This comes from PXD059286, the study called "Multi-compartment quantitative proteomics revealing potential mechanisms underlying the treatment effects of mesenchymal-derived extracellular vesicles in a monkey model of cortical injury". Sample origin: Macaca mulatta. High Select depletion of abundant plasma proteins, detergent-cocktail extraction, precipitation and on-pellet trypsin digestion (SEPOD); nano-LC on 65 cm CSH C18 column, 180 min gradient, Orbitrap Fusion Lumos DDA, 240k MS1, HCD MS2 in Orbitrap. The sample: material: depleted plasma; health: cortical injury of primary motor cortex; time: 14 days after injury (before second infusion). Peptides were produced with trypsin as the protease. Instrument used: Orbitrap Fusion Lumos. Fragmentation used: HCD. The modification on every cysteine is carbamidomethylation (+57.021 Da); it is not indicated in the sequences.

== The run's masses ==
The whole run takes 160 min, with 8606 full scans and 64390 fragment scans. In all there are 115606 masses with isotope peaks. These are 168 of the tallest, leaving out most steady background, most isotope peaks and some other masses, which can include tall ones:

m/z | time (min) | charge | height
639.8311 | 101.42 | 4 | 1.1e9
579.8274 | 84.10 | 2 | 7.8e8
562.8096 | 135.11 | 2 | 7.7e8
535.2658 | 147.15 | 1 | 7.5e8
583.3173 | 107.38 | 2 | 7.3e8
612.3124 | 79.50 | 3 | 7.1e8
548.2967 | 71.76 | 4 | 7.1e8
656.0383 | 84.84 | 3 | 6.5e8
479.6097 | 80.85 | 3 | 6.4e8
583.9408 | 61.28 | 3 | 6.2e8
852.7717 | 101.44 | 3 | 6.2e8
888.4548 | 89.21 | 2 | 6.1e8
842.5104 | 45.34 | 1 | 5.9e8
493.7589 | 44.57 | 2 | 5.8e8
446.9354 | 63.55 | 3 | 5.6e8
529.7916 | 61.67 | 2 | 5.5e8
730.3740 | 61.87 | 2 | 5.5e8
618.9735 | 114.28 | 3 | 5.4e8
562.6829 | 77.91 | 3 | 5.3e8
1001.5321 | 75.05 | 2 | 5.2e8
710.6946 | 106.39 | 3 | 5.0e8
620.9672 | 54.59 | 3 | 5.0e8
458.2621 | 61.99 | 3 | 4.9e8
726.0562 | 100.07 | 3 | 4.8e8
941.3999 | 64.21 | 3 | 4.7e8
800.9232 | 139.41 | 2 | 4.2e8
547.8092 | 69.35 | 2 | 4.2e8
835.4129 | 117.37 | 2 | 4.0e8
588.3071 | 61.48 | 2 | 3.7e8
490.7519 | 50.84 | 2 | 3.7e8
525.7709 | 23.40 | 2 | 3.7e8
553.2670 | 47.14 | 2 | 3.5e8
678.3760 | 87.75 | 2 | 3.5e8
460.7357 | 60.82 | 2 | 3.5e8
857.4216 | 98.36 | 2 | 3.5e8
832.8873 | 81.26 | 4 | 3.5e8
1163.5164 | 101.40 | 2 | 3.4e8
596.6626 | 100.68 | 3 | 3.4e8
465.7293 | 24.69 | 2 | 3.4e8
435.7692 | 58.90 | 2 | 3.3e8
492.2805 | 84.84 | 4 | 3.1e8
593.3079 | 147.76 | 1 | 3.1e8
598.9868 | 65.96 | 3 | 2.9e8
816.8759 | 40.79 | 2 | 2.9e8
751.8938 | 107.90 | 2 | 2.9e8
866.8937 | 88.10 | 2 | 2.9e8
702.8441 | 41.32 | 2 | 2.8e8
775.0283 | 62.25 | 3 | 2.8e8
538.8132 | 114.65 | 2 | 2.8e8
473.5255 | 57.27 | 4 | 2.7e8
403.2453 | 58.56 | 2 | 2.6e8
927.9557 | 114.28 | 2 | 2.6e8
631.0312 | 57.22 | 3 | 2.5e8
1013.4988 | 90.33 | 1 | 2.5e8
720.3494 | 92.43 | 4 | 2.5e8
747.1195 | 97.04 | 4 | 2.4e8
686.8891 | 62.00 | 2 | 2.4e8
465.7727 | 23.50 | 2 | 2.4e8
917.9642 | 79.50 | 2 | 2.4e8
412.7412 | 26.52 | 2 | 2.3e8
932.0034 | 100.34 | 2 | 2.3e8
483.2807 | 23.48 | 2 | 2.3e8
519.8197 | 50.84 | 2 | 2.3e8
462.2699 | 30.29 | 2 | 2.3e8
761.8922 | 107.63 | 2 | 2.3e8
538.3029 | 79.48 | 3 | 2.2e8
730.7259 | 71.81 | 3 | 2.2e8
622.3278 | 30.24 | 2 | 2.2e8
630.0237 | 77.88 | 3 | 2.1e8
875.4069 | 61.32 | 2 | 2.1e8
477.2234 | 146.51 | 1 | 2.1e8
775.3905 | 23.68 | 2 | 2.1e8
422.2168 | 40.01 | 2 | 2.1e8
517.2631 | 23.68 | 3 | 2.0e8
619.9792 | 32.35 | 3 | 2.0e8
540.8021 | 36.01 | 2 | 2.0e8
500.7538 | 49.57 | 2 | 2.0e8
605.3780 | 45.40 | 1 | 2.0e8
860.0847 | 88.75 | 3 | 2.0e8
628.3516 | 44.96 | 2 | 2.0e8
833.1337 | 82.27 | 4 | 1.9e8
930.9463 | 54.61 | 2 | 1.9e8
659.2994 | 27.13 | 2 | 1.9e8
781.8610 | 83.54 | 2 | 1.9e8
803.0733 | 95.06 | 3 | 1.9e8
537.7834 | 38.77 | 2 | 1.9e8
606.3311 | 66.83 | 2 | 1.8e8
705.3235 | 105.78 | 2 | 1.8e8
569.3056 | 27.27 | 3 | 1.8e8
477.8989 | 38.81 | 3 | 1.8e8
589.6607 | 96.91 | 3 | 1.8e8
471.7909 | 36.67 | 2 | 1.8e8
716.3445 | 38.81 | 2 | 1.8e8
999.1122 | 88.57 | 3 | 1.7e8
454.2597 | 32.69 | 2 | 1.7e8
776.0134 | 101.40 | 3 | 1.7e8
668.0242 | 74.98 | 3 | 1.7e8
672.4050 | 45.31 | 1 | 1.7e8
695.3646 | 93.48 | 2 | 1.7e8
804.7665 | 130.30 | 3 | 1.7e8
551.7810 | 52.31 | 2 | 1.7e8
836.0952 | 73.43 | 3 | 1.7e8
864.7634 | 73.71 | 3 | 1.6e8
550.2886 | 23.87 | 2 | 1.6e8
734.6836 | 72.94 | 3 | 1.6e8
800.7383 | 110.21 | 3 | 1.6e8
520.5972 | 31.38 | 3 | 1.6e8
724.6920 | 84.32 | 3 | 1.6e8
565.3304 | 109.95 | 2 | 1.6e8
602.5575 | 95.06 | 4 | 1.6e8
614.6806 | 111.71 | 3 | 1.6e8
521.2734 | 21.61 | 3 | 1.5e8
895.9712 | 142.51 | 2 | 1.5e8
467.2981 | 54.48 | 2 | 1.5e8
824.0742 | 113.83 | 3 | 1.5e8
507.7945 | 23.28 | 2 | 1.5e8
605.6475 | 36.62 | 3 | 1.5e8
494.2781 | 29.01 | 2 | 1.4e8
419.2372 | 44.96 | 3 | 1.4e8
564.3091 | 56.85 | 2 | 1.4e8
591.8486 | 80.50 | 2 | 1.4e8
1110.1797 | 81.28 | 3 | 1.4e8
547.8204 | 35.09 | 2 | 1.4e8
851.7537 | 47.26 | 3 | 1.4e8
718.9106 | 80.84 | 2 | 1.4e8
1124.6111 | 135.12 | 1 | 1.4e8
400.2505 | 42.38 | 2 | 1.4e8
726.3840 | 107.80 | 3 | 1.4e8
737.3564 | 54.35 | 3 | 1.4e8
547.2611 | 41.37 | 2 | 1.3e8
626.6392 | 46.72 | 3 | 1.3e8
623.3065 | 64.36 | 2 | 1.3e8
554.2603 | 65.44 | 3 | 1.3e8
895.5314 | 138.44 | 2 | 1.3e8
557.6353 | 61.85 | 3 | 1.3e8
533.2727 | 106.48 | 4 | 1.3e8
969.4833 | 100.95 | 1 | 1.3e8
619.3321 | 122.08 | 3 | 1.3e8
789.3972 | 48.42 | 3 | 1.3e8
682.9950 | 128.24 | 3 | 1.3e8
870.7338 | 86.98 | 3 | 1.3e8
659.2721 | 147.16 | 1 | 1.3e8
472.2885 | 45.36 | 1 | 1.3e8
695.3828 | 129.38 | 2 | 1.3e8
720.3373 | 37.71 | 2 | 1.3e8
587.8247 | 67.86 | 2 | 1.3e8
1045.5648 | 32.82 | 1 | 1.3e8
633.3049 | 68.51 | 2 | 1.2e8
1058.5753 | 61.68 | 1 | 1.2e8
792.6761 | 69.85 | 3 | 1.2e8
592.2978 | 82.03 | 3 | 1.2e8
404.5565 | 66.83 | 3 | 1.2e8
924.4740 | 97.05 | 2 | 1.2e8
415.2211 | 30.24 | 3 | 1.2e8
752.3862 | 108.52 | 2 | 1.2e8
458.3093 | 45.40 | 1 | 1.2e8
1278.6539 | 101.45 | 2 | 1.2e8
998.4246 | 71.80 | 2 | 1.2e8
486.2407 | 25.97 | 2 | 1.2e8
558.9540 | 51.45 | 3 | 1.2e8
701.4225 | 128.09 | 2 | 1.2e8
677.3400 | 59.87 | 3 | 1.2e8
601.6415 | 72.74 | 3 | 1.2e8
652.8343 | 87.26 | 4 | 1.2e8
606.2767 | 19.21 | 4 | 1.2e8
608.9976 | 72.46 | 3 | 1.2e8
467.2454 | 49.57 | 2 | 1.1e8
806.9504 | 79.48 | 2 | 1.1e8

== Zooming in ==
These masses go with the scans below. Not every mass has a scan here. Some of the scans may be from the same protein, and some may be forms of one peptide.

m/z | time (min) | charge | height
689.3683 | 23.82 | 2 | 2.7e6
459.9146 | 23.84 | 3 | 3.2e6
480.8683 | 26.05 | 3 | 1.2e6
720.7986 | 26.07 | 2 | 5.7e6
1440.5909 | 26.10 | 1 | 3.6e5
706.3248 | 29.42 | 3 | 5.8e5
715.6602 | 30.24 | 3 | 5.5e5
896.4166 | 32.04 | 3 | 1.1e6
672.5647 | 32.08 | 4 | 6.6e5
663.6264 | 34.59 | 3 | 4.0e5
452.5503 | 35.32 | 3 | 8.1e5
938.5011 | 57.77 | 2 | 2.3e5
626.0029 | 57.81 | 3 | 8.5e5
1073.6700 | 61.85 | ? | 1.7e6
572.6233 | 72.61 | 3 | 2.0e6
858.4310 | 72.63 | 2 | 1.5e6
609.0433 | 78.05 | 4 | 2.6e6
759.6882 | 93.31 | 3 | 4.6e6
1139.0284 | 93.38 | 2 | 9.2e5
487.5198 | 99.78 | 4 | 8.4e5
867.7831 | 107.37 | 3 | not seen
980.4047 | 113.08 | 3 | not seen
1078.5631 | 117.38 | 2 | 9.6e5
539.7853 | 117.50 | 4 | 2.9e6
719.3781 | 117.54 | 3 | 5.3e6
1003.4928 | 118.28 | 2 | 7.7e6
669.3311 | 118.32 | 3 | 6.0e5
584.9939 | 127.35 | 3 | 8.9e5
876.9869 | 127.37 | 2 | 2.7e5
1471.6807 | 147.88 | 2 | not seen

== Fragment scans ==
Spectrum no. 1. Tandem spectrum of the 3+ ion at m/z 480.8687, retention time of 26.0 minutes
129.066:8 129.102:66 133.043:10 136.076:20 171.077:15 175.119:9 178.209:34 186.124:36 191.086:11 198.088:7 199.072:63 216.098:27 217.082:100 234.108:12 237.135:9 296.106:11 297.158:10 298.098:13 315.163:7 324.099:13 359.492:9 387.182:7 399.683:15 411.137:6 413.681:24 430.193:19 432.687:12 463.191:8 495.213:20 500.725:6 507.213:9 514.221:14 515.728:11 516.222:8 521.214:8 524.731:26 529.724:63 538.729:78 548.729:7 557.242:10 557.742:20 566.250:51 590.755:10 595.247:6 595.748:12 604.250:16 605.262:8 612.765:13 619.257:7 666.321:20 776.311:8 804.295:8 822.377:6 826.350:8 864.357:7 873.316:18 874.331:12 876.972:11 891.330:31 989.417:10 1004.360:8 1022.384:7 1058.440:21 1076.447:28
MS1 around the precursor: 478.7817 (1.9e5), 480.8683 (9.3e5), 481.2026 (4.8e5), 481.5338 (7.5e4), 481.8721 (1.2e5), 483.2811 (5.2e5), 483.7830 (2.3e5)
Peak labels: 133.043 imm C(cam), 136.076 imm Y, 186.124 b2, 216.098 y2-H2O, 217.082 y2-NH3, 234.108 y2, 237.135 internal VH, 296.106 internal CY-CO, 297.158 b3-H2O, 298.098 internal HC, 315.163 b3, 324.099 internal CY, 413.681 b7²⁺, 430.193 b4, 495.213 b8²⁺, 529.724 b9-H2O²⁺, 538.729 b9²⁺, 595.247 b10-H2O²⁺, 604.250 b10²⁺, 666.321 b6, 826.350 b7, 989.417 b8, 1058.440 b9-H2O, 1076.447 b9
Proposed sequence: GKEDVHCYSMQS
Confidence: 99%
Protein: Insulin-like growth factor-binding protein 3 (IGFBP3, I0FH47)

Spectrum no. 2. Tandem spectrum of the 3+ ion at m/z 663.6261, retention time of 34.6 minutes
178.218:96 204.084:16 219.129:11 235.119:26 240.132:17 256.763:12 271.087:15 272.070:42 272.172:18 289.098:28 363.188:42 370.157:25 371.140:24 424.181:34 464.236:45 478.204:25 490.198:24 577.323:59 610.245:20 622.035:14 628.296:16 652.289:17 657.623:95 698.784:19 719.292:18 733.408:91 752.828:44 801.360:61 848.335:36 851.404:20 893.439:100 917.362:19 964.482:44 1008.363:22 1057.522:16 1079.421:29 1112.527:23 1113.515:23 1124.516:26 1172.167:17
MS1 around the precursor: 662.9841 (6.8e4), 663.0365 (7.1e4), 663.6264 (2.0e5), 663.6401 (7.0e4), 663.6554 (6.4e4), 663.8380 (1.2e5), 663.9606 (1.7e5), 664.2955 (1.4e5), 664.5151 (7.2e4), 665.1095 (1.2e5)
Peak labels: 235.119 internal PH, 271.087 b2-H2O, 272.070 b2-NH3, 289.098 b2, 363.188 y3, 370.157 b3-H2O, 371.140 b3-NH3, 424.181 b7-H2O²⁺, 464.236 y4, 478.204 internal PHDQ, 577.323 y5, 657.623 parent-H2O³⁺, 719.292 b6-H2O, 733.408 y7, 752.828 y13²⁺, 801.360 y14²⁺, 848.335 b7-NH3, 893.439 y8, 964.482 y9, 1008.363 b8-NH3, 1079.421 b9-NH3, 1124.516 y10
Proposed sequence: QCVPHDQCACGVLTSEK
Confidence: 99%
Protein: Vitamin K-dependent protein Z (PROZ, F6SB17)

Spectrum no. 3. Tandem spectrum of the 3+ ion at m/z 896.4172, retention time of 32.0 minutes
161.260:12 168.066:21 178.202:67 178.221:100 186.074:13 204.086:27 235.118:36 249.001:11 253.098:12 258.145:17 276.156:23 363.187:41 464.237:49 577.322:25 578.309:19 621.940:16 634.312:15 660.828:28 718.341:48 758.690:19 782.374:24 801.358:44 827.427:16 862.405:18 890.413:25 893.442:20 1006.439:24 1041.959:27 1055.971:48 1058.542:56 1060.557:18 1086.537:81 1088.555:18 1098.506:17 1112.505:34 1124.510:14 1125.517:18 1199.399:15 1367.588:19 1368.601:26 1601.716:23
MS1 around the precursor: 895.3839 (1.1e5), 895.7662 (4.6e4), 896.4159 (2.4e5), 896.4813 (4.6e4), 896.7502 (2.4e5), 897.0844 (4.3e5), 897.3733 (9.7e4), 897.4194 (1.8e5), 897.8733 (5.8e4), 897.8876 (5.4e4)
Relative to scan 2, the neutral mass is about 698.37 Da heavier. Shared peaks include scan 2's y3, y4, y5, y8, y10 and y14²⁺.
Peak labels: 235.118 internal PH, 258.145 y2-H2O, 276.156 y2, 363.187 y3, 464.237 y4, 577.322 y5, 660.828 b11²⁺, 718.341 b12²⁺, 782.374 b13²⁺, 801.358 y14²⁺, 827.427 b7, 890.413 parent-H2O³⁺, 893.442 y8, 1006.439 b17²⁺, 1055.971 b18²⁺, 1058.542 a9, 1086.537 b9, 1112.505 b19²⁺, 1124.510 y10, 1125.517 y10 isotope, 1367.588 y12, 1368.601 y12 isotope, 1601.716 y14
Proposed sequence: LGEDRKQCVPHDQCACGVLTSEK
Confidence: 99%
Protein: Vitamin K-dependent protein Z (PROZ, F6SB17)

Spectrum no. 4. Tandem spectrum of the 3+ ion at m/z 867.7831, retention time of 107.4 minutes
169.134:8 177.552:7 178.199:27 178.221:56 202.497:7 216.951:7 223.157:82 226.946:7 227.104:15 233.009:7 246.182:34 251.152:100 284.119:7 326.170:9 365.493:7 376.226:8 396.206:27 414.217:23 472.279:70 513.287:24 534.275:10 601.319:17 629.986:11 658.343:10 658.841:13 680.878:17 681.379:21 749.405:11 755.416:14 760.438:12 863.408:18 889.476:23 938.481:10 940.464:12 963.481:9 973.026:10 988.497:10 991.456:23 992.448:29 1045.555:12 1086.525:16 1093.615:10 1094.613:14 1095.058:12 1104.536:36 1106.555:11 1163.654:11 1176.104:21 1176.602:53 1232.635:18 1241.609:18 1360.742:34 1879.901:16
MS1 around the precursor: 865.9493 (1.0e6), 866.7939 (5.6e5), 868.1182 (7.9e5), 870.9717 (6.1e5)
Peak labels: none made
Proposed sequence: no confident match

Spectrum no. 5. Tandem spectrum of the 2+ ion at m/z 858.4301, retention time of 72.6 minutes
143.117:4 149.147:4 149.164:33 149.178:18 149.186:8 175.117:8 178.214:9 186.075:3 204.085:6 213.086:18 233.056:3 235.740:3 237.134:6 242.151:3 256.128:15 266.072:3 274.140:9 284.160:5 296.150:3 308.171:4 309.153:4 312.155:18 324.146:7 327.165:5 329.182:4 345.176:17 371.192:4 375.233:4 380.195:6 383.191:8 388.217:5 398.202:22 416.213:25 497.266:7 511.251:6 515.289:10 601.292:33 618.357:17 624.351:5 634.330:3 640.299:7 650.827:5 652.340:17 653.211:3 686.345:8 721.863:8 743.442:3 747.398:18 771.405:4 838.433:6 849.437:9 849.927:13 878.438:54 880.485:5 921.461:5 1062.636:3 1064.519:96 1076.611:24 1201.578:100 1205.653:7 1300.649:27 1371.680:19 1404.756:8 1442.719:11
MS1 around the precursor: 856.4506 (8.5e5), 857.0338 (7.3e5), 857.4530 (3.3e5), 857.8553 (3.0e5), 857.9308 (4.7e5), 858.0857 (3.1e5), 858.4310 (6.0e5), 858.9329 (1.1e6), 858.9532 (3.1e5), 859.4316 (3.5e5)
Peak labels: 175.117 y1, 237.134 internal VH, 242.151 internal VAA, 256.128 b3-H2O, 274.140 b3, 296.150 internal HW-CO, 308.171 internal AVH, 324.146 internal HW, 327.165 b4-H2O, 329.182 internal SVAA, 345.176 b4, 375.233 y3, 388.217 a5, 398.202 b5-H2O, 416.213 b5, 497.266 b6-H2O, 601.292 y10²⁺, 618.357 y6, 634.330 b7-H2O, 650.827 y11²⁺, 652.340 b7, 686.345 y12²⁺, 721.863 y13²⁺, 747.398 y7, 771.405 y14²⁺, 878.438 y8, 1064.519 y9, 1201.578 y10, 1300.649 y11, 1371.680 y12, 1442.719 y13
Proposed sequence: SSVAAVHWMEGSVVTR
Confidence: 99%
Protein: Vitamin K-dependent protein Z (PROZ, F6SB17)

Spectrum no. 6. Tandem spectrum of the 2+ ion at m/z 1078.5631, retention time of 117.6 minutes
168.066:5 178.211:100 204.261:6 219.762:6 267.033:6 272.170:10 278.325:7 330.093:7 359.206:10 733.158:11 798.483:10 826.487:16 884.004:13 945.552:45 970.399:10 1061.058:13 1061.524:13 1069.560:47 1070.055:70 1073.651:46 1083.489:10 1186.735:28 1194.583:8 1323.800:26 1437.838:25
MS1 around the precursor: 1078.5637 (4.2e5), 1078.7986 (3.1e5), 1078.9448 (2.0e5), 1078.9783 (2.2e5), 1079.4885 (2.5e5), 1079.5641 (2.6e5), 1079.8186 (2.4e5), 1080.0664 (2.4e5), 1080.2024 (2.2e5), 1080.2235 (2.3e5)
Peak labels: 272.170 y2, 359.206 y3, 798.483 y7, 826.487 y14²⁺, 884.004 y15²⁺, 945.552 y8, 970.399 b8, 1069.560 parent-H2O²⁺, 1070.055 parent-NH3²⁺, 1073.651 y9, 1083.489 b9, 1186.735 y10, 1323.800 y11, 1437.838 y12
Proposed sequence: EMEDTLNHLKFLNVLSPR
Confidence: 99%
Protein: Insulin-like growth factor-binding protein 3 (IGFBP3, I0FH47)

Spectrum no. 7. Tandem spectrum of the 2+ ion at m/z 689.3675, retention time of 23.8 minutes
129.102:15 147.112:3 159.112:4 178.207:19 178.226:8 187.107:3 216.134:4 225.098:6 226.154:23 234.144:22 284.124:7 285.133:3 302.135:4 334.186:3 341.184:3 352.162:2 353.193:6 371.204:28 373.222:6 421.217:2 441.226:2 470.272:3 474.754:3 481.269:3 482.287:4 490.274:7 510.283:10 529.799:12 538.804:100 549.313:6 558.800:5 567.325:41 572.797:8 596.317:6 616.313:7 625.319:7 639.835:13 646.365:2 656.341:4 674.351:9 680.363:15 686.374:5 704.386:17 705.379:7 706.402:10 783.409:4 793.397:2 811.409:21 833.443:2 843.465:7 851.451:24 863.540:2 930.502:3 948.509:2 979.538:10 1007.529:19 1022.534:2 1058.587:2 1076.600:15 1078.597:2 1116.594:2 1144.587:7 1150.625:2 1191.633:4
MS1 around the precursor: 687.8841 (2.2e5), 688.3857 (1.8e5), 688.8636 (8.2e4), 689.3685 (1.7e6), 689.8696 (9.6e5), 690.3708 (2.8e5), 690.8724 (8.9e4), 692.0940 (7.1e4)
Peak labels: 129.102 y1-H2O, 147.112 y1, 159.112 a2, 187.107 b2, 216.134 y2-H2O, 225.098 internal HS, 226.154 internal PK, 234.144 y2, 284.124 b3-H2O, 285.133 internal FH, 302.135 b3, 334.186 internal HPV, 341.184 internal DPK, 353.193 y3-H2O, 371.204 y3, 373.222 internal PKF, 421.217 internal PVHS, 470.272 y4, 481.269 y8-H2O²⁺, 490.274 y8²⁺, 510.283 internal PKFH, 529.799 y9-H2O²⁺, 538.804 y9²⁺, 549.313 y5-H2O, 567.325 y5, 572.797 b10²⁺, 596.317 y10²⁺, 616.313 b11²⁺, 639.835 y11²⁺, 656.341 b6-H2O, 674.351 b6, 680.363 parent-H2O²⁺, 686.374 y6-H2O, 704.386 y6, 706.402 internal PKFHPV, 783.409 a7, 793.397 b7-H2O, 811.409 b7, 833.443 y7-H2O, 851.451 y7, 979.538 y8, 1007.529 b9, 1058.587 y9-H2O, 1076.600 y9, 1116.594 a10, 1144.587 b10, 1191.633 y10
Proposed sequence: VSDPKFHPVHSK
Confidence: 99%
Protein: Insulin-like growth factor-binding protein 3 (IGFBP3, I0FH47)

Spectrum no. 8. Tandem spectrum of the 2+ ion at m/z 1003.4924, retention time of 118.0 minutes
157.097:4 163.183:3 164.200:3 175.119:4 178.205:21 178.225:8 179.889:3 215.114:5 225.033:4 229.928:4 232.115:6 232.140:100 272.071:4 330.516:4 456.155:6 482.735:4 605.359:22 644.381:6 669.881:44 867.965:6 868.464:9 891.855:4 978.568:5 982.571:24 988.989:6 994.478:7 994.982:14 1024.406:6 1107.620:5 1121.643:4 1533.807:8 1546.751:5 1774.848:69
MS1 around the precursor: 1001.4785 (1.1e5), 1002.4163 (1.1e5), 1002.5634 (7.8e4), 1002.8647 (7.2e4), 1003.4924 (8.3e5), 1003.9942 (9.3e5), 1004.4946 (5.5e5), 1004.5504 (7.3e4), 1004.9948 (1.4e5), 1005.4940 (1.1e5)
Peak labels: 175.119 y1, 215.114 y2-NH3, 232.140 y2, 272.071 b2, 456.155 b4, 605.359 y11²⁺, 644.381 y6, 669.881 y12²⁺, 867.965 y16²⁺, 868.464 y16²⁺ isotope, 982.571 y9, 994.478 parent-H2O²⁺, 994.982 parent-NH3²⁺, 1024.406 b9, 1121.643 y10-NH3, 1533.807 y14-NH3, 1546.751 b14, 1774.848 b16
Proposed sequence: CQ(-nh3)PSPDEARPLQALLDGR
Confidence: 90%
Protein: Insulin-like growth factor-binding protein 3 (IGFBP3, I0FH47)

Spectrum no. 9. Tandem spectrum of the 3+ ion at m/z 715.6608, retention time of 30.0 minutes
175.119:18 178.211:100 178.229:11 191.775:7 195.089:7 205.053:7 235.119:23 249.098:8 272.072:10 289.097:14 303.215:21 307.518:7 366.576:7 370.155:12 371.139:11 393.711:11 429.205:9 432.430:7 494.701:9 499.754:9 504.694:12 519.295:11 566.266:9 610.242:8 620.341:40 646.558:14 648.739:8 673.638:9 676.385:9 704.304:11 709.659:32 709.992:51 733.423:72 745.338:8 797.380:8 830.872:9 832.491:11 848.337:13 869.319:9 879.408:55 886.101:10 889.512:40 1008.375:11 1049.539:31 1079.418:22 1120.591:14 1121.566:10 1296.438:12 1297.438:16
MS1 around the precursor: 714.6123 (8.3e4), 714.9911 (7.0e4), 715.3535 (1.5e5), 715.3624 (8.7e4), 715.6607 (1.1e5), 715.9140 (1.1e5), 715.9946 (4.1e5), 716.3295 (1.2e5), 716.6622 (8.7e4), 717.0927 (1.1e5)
Against scan 2, the neutral mass is about 156.10 Da heavier. Shared peaks include scan 2's b2. Shifted by that mass: that scan's y3 to 519.295 (y4 here), y4 to 620.341 (y5 here), y5 to 733.423 (y6 here), y7 to 889.512 (y8 here), y8 to 1049.539 (y9 here).
Peak labels: 175.119 y1, 235.119 internal PH, 272.072 b2-NH3, 289.097 b2, 303.215 y2, 370.155 b3-H2O, 371.139 b3-NH3, 504.694 b8-NH3²⁺, 519.295 y4, 620.341 y5, 648.739 b11-NH3²⁺, 709.659 parent-H2O³⁺, 709.992 parent-NH3³⁺, 733.423 y6, 830.872 y14²⁺, 832.491 y7, 848.337 b7-NH3, 879.408 y15²⁺, 889.512 y8, 1008.375 b8-NH3, 1049.539 y9, 1079.418 b9-NH3, 1120.591 y10, 1296.438 b11-NH3, 1297.438 b11-NH3 isotope
Proposed sequence: QCVPHDQCACGVLTSEKR
Confidence: 99%
Protein: Vitamin K-dependent protein Z (PROZ, F6SB17)

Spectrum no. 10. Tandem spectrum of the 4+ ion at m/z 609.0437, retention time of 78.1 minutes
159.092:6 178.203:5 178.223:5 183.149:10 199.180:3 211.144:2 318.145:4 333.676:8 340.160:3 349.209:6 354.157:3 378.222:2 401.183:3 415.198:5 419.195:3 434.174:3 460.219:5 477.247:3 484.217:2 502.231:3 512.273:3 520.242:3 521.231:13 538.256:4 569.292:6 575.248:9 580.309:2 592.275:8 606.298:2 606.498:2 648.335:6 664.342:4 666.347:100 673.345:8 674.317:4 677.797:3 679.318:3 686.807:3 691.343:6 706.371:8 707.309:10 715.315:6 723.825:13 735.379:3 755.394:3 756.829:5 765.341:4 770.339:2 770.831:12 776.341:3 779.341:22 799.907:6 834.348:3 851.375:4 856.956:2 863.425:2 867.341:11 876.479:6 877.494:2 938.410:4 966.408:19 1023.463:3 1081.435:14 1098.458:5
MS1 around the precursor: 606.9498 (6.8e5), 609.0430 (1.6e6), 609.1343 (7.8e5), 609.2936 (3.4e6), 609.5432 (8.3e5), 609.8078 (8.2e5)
Peak labels: 159.092 imm W, 183.149 internal PL-CO, 211.144 internal PL, 318.145 internal PGY, 333.676 y6²⁺, 349.209 y3, 354.157 b5²⁺, 419.195 internal PGYT, 434.174 b6²⁺, 477.247 internal KYGQ, 512.273 y4, 520.242 internal PGYTT, 521.231 b4, 569.292 y5, 648.335 y6-H2O, 666.347 y6, 677.797 b10-H2O²⁺, 679.318 a5, 686.807 b10²⁺, 707.309 b5, 715.315 b11²⁺, 770.339 b12-H2O²⁺, 770.831 b12-NH3²⁺, 779.341 b12²⁺, 867.341 b6, 876.479 y8, 938.410 a7, 966.408 b7, 1081.435 b8
Proposed sequence: RGFCWCVDKYGQPLPGYTTK
Confidence: 99%
Protein: Insulin-like growth factor-binding protein 3 (IGFBP3, I0FH47)

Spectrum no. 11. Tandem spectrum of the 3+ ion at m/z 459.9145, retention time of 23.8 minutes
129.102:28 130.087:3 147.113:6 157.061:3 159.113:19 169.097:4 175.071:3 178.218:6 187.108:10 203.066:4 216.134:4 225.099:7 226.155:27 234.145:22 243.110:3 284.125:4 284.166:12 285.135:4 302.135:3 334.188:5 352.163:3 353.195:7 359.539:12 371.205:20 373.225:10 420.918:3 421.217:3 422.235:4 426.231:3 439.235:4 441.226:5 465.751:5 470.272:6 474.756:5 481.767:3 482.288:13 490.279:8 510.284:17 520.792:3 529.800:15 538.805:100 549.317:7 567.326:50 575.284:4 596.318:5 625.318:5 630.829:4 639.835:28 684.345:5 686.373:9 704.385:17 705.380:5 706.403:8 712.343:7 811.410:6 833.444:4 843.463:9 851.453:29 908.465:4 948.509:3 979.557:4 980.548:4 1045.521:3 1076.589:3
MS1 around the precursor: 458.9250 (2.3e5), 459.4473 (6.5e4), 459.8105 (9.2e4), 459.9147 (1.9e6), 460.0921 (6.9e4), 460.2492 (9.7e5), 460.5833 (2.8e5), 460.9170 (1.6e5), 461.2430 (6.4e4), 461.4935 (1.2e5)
The same neutral mass as scan 7, at another charge and at about the same time. Shared peaks include scan 7's y5, y6, y7, y8, y8²⁺, y9²⁺, y10²⁺ and y11²⁺.
Peak labels: 129.102 y1-H2O, 130.087 y1-NH3, 147.113 y1, 159.113 a2, 169.097 b2-H2O, 175.071 internal SD-CO, 187.108 b2, 203.066 internal SD, 216.134 y2-H2O, 225.099 internal HS, 226.155 internal PK, 234.145 y2, 284.125 b3-H2O, 284.166 y5²⁺, 285.135 internal FH, 302.135 b3, 334.188 internal HPV, 353.195 y3-H2O, 359.539 y9³⁺, 371.205 y3, 373.225 internal PKF, 421.217 internal PVHS, 426.231 y7²⁺, 470.272 y4, 481.767 y8-NH3²⁺, 490.279 y8²⁺, 510.284 internal PKFH, 529.800 y9-H2O²⁺, 538.805 y9²⁺, 549.317 y5-H2O, 567.326 y5, 596.318 y10²⁺, 630.829 y11-H2O²⁺, 639.835 y11²⁺, 686.373 y6-H2O, 704.385 y6, 706.403 internal PKFHPV, 811.410 b7, 833.444 y7-H2O, 851.453 y7, 908.465 b8, 979.557 y8
Proposed sequence: VSDPKFHPVHSK
Confidence: 99%
Protein: Insulin-like growth factor-binding protein 3 (IGFBP3, I0FH47)

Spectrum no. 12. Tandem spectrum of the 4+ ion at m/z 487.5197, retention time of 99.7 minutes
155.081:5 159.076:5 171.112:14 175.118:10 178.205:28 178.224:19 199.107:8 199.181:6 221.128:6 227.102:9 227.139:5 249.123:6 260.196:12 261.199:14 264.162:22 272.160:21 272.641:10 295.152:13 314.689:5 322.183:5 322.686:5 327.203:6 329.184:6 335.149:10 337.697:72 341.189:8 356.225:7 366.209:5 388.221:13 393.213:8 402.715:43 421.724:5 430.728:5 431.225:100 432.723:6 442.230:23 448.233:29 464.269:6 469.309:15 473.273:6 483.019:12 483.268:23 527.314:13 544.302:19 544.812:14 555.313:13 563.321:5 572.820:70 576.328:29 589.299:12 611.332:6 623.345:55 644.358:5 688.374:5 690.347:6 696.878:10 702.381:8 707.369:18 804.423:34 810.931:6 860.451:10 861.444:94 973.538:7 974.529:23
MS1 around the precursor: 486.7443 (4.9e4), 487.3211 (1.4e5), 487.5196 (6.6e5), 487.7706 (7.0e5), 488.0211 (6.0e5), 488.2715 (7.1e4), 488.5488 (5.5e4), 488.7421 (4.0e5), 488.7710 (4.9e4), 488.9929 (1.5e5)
Peak labels: 175.118 y1, 366.209 y7-NH3²⁺, 430.728 y8-NH3²⁺, 483.019 parent-H2O⁴⁺, 483.268 parent-NH3⁴⁺, 544.302 y10²⁺, 572.820 y11²⁺, 702.381 y13-NH3²⁺, 860.451 b9, 973.538 b10, 974.529 y9
Proposed sequence: SLPSAALYGIPEISSTGKR
Confidence: 60%
Not ruled out: something else 40%
Protein: Zinc finger protein 608 (ZNF608, A0A1D5QWI8), if the peptide is right

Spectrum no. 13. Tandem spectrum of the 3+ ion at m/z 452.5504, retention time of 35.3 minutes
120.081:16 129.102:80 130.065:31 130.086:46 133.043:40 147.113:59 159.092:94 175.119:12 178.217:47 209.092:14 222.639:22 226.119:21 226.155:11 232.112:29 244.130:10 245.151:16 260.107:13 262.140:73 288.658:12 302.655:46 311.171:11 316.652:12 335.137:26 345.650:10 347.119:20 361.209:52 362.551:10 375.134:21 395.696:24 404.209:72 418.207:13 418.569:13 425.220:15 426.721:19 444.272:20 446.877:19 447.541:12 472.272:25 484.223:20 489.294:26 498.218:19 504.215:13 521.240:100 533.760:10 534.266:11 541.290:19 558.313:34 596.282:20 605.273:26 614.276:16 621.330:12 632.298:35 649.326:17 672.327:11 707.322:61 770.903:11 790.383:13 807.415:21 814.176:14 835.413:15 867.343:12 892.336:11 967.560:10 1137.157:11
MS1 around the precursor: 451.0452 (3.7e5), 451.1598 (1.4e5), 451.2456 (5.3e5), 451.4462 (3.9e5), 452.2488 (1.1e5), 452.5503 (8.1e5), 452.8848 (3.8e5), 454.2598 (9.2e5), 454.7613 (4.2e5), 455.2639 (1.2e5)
Peak labels: 120.081 imm F, 129.102 y1-H2O, 130.086 y1-NH3, 133.043 imm C(cam), 147.113 y1, 159.092 imm W, 232.112 internal CV-CO, 244.130 y2-H2O, 245.151 b4²⁺, 260.107 internal CV, 262.140 y2, 316.652 b5-NH3²⁺, 345.650 y5-NH3²⁺, 347.119 internal CW, 361.209 y3, 375.134 internal CVD, 418.207 b6²⁺, 446.877 parent-NH3³⁺, 472.272 b4-NH3, 489.294 b4, 498.218 b7²⁺, 504.215 y4-NH3, 521.240 y4, 605.273 b9²⁺, 614.276 y9²⁺, 621.330 a5, 632.298 b5-NH3, 649.326 b5, 707.322 y5, 807.415 a6, 835.413 b6, 867.343 y6
Proposed sequence: KRGFCWCVDK
Confidence: 99%
Protein: Insulin-like growth factor-binding protein 3 (IGFBP3, I0FH47)

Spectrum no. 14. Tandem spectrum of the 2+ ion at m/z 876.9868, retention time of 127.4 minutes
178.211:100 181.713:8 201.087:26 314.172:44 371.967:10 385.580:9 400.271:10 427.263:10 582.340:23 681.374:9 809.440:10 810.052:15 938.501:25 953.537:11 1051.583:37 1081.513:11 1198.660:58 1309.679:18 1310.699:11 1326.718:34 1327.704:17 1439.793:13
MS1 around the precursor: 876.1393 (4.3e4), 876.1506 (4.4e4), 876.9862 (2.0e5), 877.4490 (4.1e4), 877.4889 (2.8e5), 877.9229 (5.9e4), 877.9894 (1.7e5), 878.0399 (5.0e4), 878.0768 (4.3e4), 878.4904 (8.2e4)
Peak labels: 201.087 b2, 314.172 b3, 427.263 b4, 582.340 y5, 938.501 y8, 1051.583 y9, 1198.660 y10, 1309.679 y11-NH3, 1326.718 y11, 1439.793 y12
Proposed sequence: EALIQFLEQVHQGIK
Confidence: 99%
Protein: Carboxypeptidase N catalytic chain (CPN1, F6XVC9)

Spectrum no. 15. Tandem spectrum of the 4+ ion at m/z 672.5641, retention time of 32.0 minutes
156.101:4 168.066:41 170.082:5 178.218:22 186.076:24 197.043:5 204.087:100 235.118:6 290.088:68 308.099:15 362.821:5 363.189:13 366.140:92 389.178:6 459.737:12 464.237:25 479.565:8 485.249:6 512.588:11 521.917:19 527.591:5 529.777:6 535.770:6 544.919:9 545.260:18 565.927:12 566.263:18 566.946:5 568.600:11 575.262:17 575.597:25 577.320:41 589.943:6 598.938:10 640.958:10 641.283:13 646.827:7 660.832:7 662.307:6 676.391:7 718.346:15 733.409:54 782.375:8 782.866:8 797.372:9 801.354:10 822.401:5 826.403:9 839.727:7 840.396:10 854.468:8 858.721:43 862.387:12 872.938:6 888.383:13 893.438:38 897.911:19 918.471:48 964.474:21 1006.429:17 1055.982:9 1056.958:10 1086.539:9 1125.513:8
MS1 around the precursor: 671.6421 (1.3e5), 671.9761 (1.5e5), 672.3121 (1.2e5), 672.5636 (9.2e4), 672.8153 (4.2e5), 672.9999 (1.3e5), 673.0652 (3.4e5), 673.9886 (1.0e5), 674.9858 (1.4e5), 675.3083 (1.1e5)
Same neutral mass as scan 3, at another charge and at about the same time. Shared peaks include scan 3's b13²⁺, b17²⁺, b18²⁺, y3, y4, y5, y8 and y14²⁺.
Peak labels: 363.189 y3, 464.237 y4, 521.917 b13³⁺, 575.262 b14³⁺, 575.597 b14³⁺ isotope, 577.320 y5, 598.938 b15³⁺, 660.832 b11²⁺, 676.391 y6, 718.346 b12²⁺, 733.409 y7, 782.375 b13²⁺, 801.354 y14²⁺, 839.727 y21³⁺, 858.721 y22³⁺, 862.387 b14²⁺, 893.438 y8, 897.911 b15²⁺, 964.474 y9, 1006.429 b17²⁺, 1055.982 b18²⁺, 1086.539 b9
Proposed sequence: LGEDRKQCVPHDQCACGVLTSEK
Confidence: 99%
Protein: Vitamin K-dependent protein Z (PROZ, F6SB17)

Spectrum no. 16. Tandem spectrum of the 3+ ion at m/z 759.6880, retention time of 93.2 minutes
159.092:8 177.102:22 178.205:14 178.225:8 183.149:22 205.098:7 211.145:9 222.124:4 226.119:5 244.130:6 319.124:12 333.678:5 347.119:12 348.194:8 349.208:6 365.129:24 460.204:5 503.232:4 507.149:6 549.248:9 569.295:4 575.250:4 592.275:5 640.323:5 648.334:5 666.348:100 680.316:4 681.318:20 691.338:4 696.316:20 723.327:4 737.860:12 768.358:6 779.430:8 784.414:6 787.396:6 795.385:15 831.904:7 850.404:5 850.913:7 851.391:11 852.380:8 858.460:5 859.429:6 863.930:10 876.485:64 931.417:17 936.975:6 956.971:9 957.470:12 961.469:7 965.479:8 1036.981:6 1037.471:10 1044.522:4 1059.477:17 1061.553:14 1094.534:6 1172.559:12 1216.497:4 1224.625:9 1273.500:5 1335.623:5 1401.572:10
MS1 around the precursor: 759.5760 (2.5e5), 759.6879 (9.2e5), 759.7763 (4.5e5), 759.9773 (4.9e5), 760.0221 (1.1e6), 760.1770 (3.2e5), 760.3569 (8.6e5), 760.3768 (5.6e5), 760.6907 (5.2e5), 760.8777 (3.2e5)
Against scan 10, this peptide measures about 156.10 Da lighter. The peaks in common include scan 10's y3, y5, y6, y6²⁺ and y8. Shifted by that mass: scan 10's b4 to 365.129 (b3 here).
Peak labels: 159.092 imm W, 177.102 a2, 183.149 internal PL-CO, 205.098 b2, 211.145 internal PL, 226.119 internal QP, 244.130 internal DK, 333.678 y6²⁺, 347.119 b3-H2O, 349.208 y3, 365.129 b3, 503.232 internal CVDK, 507.149 internal CWC, 569.295 y5, 648.334 y6-H2O, 666.348 y6, 779.430 y7, 863.930 y15²⁺, 876.485 y8, 956.971 y16²⁺, 957.470 y16²⁺ isotope, 1036.981 y17²⁺, 1061.553 y10, 1216.497 b9, 1224.625 y11, 1401.572 b11
Proposed sequence: GFCWCVDKYGQPLPGYTTK
Confidence: 99%
Protein: Insulin-like growth factor-binding protein 3 (IGFBP3, I0FH47)
Apparently also in the isolation window: ALYLQYTDETFR, 2+, precursor 760.38. Ions: 348.194 b3, 768.358 y6, 931.417 y7, 1059.477 y8, 1172.559 y9, 1335.623 y10

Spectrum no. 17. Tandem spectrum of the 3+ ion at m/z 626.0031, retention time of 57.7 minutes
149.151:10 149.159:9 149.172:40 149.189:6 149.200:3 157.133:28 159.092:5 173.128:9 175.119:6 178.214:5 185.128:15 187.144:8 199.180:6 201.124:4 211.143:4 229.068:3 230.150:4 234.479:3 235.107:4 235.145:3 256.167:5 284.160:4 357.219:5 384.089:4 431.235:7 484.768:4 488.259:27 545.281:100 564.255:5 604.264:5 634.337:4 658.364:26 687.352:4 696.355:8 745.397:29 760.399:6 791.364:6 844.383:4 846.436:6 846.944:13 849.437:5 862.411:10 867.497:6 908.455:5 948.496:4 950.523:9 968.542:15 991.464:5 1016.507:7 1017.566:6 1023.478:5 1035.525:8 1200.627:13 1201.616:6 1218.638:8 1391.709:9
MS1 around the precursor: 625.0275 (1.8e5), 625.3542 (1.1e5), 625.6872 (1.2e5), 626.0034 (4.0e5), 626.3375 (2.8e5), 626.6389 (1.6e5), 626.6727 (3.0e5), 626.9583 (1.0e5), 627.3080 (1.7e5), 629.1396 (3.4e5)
Peak labels: 157.133 a2, 173.128 internal SL-CO, 175.119 y1, 185.128 b2, 201.124 internal SL, 230.150 internal TK, 256.167 b3, 357.219 b4, 431.235 y5, 484.768 b10²⁺, 488.259 y6, 545.281 y7, 658.364 y8, 687.352 y15-H2O²⁺, 696.355 y15²⁺, 745.397 y9, 760.399 y16²⁺, 846.436 y18²⁺, 867.497 b9, 908.455 y10, 950.523 b10-H2O, 968.542 b10, 1200.627 b12-H2O, 1201.616 b12-NH3, 1218.638 b12, 1391.709 y15
Proposed sequence: ALATKPGLDTYSLGGGGAAR
Confidence: 99%
Protein: Alpha-N-acetylglucosaminidase (NAGLU, A0A5F8AMJ9)

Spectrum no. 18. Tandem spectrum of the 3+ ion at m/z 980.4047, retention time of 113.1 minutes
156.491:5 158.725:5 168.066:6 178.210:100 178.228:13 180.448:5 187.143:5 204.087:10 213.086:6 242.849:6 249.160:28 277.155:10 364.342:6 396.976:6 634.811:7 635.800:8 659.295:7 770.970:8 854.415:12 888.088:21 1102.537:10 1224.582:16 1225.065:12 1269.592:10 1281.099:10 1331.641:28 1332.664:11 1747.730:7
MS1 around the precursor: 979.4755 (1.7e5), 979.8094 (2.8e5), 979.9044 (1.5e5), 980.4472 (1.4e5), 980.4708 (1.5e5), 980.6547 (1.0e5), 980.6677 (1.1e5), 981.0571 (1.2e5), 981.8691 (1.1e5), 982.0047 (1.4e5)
Peak labels: none made
Proposed sequence: no reliable match

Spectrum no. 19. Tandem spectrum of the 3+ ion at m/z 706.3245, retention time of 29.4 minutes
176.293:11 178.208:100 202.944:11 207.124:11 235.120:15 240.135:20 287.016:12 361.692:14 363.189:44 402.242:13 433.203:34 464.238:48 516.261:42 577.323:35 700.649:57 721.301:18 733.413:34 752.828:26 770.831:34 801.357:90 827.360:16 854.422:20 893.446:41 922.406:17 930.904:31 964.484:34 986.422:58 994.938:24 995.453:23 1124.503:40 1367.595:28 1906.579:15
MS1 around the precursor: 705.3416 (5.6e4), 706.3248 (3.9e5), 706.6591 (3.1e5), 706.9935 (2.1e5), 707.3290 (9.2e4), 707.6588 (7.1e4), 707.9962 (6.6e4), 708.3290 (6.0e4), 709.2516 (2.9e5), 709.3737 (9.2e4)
Compared with scan 2, the neutral mass is about 128.10 Da heavier. The peaks in common include scan 2's y4, y5, y7, y8, y9, y10, y13²⁺ and y14²⁺.
Peak labels: 207.124 internal PH-CO, 235.120 internal PH, 240.135 b2-NH3, 363.189 y3, 433.203 b7²⁺, 464.238 y4, 516.261 b4, 577.323 y5, 700.649 parent-NH3³⁺, 721.301 b12²⁺, 733.413 y7, 752.828 y13²⁺, 770.831 b13²⁺, 801.357 y14²⁺, 827.360 b14²⁺, 893.446 y8, 922.406 y16-NH3²⁺, 930.904 y16²⁺, 964.484 y9, 986.422 y17-NH3²⁺, 994.938 y17²⁺, 1124.503 y10, 1367.595 y12
Proposed sequence: KQCVPHDQCACGVLTSEK
Confidence: 99%
Protein: Vitamin K-dependent protein Z (PROZ, F6SB17)

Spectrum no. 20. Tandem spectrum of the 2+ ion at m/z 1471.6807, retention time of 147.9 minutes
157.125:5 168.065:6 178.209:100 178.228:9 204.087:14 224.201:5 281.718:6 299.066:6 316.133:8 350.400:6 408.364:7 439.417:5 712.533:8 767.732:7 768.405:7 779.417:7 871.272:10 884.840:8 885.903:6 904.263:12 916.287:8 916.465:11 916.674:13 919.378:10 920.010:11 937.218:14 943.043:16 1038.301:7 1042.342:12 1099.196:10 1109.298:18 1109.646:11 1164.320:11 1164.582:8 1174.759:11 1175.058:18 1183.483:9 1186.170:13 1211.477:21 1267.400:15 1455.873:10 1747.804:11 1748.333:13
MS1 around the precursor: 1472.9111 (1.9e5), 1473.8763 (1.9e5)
Peak labels: none made
Proposed sequence: no confident match

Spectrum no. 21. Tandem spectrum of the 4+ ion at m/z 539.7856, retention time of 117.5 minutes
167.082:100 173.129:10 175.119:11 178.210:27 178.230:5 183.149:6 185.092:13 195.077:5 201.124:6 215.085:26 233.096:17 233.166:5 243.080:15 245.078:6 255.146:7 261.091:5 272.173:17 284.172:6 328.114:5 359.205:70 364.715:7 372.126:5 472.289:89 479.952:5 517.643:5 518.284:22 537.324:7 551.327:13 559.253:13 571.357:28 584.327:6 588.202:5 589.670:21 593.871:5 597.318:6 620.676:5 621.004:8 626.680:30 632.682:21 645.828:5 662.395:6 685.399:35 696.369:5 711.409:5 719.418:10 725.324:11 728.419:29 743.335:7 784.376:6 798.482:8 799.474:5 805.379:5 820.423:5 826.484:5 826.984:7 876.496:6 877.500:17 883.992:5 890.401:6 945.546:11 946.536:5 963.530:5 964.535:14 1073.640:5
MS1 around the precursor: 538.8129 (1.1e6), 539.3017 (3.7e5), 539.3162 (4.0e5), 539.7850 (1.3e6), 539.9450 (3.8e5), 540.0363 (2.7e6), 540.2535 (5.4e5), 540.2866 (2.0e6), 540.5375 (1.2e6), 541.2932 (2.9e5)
Same neutral mass as scan 6, in a different charge state and at about the same time. Shared peaks include that scan's y2, y3, y7, y8, y9, y14²⁺ and y15²⁺.
Peak labels: 167.082 internal SP-H2O, 173.129 internal LS-CO, 175.119 y1, 185.092 internal SP, 201.124 internal LS, 233.096 a2, 243.080 b2-H2O, 245.078 internal ED, 255.146 y2-NH3, 261.091 b2, 272.173 y2, 359.205 y3, 372.126 b3-H2O, 472.289 y4, 479.952 y12³⁺, 517.643 y13³⁺, 537.324 y9²⁺, 551.327 y14³⁺, 571.357 y5, 588.202 b5-H2O, 589.670 y15³⁺, 593.871 y10²⁺, 632.682 y16³⁺, 662.395 y11²⁺, 685.399 y6, 719.418 y12²⁺, 784.376 b13-H2O²⁺, 798.482 y7, 826.484 y14²⁺, 826.984 y14²⁺ isotope, 883.992 y15²⁺, 945.546 y8, 1073.640 y9
Proposed sequence: EMEDTLNHLKFLNVLSPR
Confidence: 99%
Protein: Insulin-like growth factor-binding protein 3 (IGFBP3, I0FH47)

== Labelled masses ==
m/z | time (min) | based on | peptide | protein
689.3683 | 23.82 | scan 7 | VSDPKFHPVHSK | IGFBP3
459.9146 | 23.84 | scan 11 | VSDPKFHPVHSK | IGFBP3
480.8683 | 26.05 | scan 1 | GKEDVHCYSMQS | IGFBP3
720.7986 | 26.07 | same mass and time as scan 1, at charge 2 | GKEDVHCYSMQS | IGFBP3
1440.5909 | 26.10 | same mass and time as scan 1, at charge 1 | GKEDVHCYSMQS | IGFBP3
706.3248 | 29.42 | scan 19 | KQCVPHDQCACGVLTSEK | PROZ
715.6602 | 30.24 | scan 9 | QCVPHDQCACGVLTSEKR | PROZ
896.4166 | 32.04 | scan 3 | LGEDRKQCVPHDQCACGVLTSEK | PROZ
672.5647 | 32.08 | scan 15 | LGEDRKQCVPHDQCACGVLTSEK | PROZ
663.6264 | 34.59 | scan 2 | QCVPHDQCACGVLTSEK | PROZ
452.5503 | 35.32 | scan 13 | KRGFCWCVDK | IGFBP3
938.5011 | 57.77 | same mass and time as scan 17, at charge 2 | ALATKPGLDTYSLGGGGAAR | NAGLU
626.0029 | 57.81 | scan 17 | ALATKPGLDTYSLGGGGAAR | NAGLU
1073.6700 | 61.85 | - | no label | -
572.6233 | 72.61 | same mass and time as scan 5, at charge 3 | SSVAAVHWMEGSVVTR | PROZ
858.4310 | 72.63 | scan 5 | SSVAAVHWMEGSVVTR | PROZ
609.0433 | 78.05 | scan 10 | RGFCWCVDKYGQPLPGYTTK | IGFBP3
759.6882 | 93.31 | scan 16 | GFCWCVDKYGQPLPGYTTK | IGFBP3
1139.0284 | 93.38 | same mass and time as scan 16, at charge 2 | GFCWCVDKYGQPLPGYTTK | IGFBP3
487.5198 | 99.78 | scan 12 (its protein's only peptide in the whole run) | SLPSAALYGIPEISSTGKR (uncertain) | ZNF608, if the peptide is right (rests on one peptide)
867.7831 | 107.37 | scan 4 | no label | -
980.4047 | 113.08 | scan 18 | no label | -
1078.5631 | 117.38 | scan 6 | EMEDTLNHLKFLNVLSPR | IGFBP3
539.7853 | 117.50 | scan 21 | EMEDTLNHLKFLNVLSPR | IGFBP3
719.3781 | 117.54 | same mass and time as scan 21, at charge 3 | EMEDTLNHLKFLNVLSPR | IGFBP3
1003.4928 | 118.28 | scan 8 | CQ(-nh3)PSPDEARPLQALLDGR | IGFBP3
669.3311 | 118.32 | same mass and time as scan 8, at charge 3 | CQ(-nh3)PSPDEARPLQALLDGR | IGFBP3
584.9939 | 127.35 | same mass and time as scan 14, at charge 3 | EALIQFLEQVHQGIK | CPN1
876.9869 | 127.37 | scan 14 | EALIQFLEQVHQGIK | CPN1
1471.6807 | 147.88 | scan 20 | no label | -

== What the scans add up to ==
- Scans 1, 6, 7, 8, 10, 11, 13, 16 and 21: 7 peptides of Insulin-like growth factor-binding protein 3 (IGFBP3, I0FH47). These scans cover residues 94-111, 160-171, 216-233 and 258-290 of its 291 residues.
- Scans 2, 3, 5, 9, 15 and 19: 5 peptides of Vitamin K-dependent protein Z (PROZ, F6SB17). These scans cover residues 180-203 and 366-381 of its 422 residues.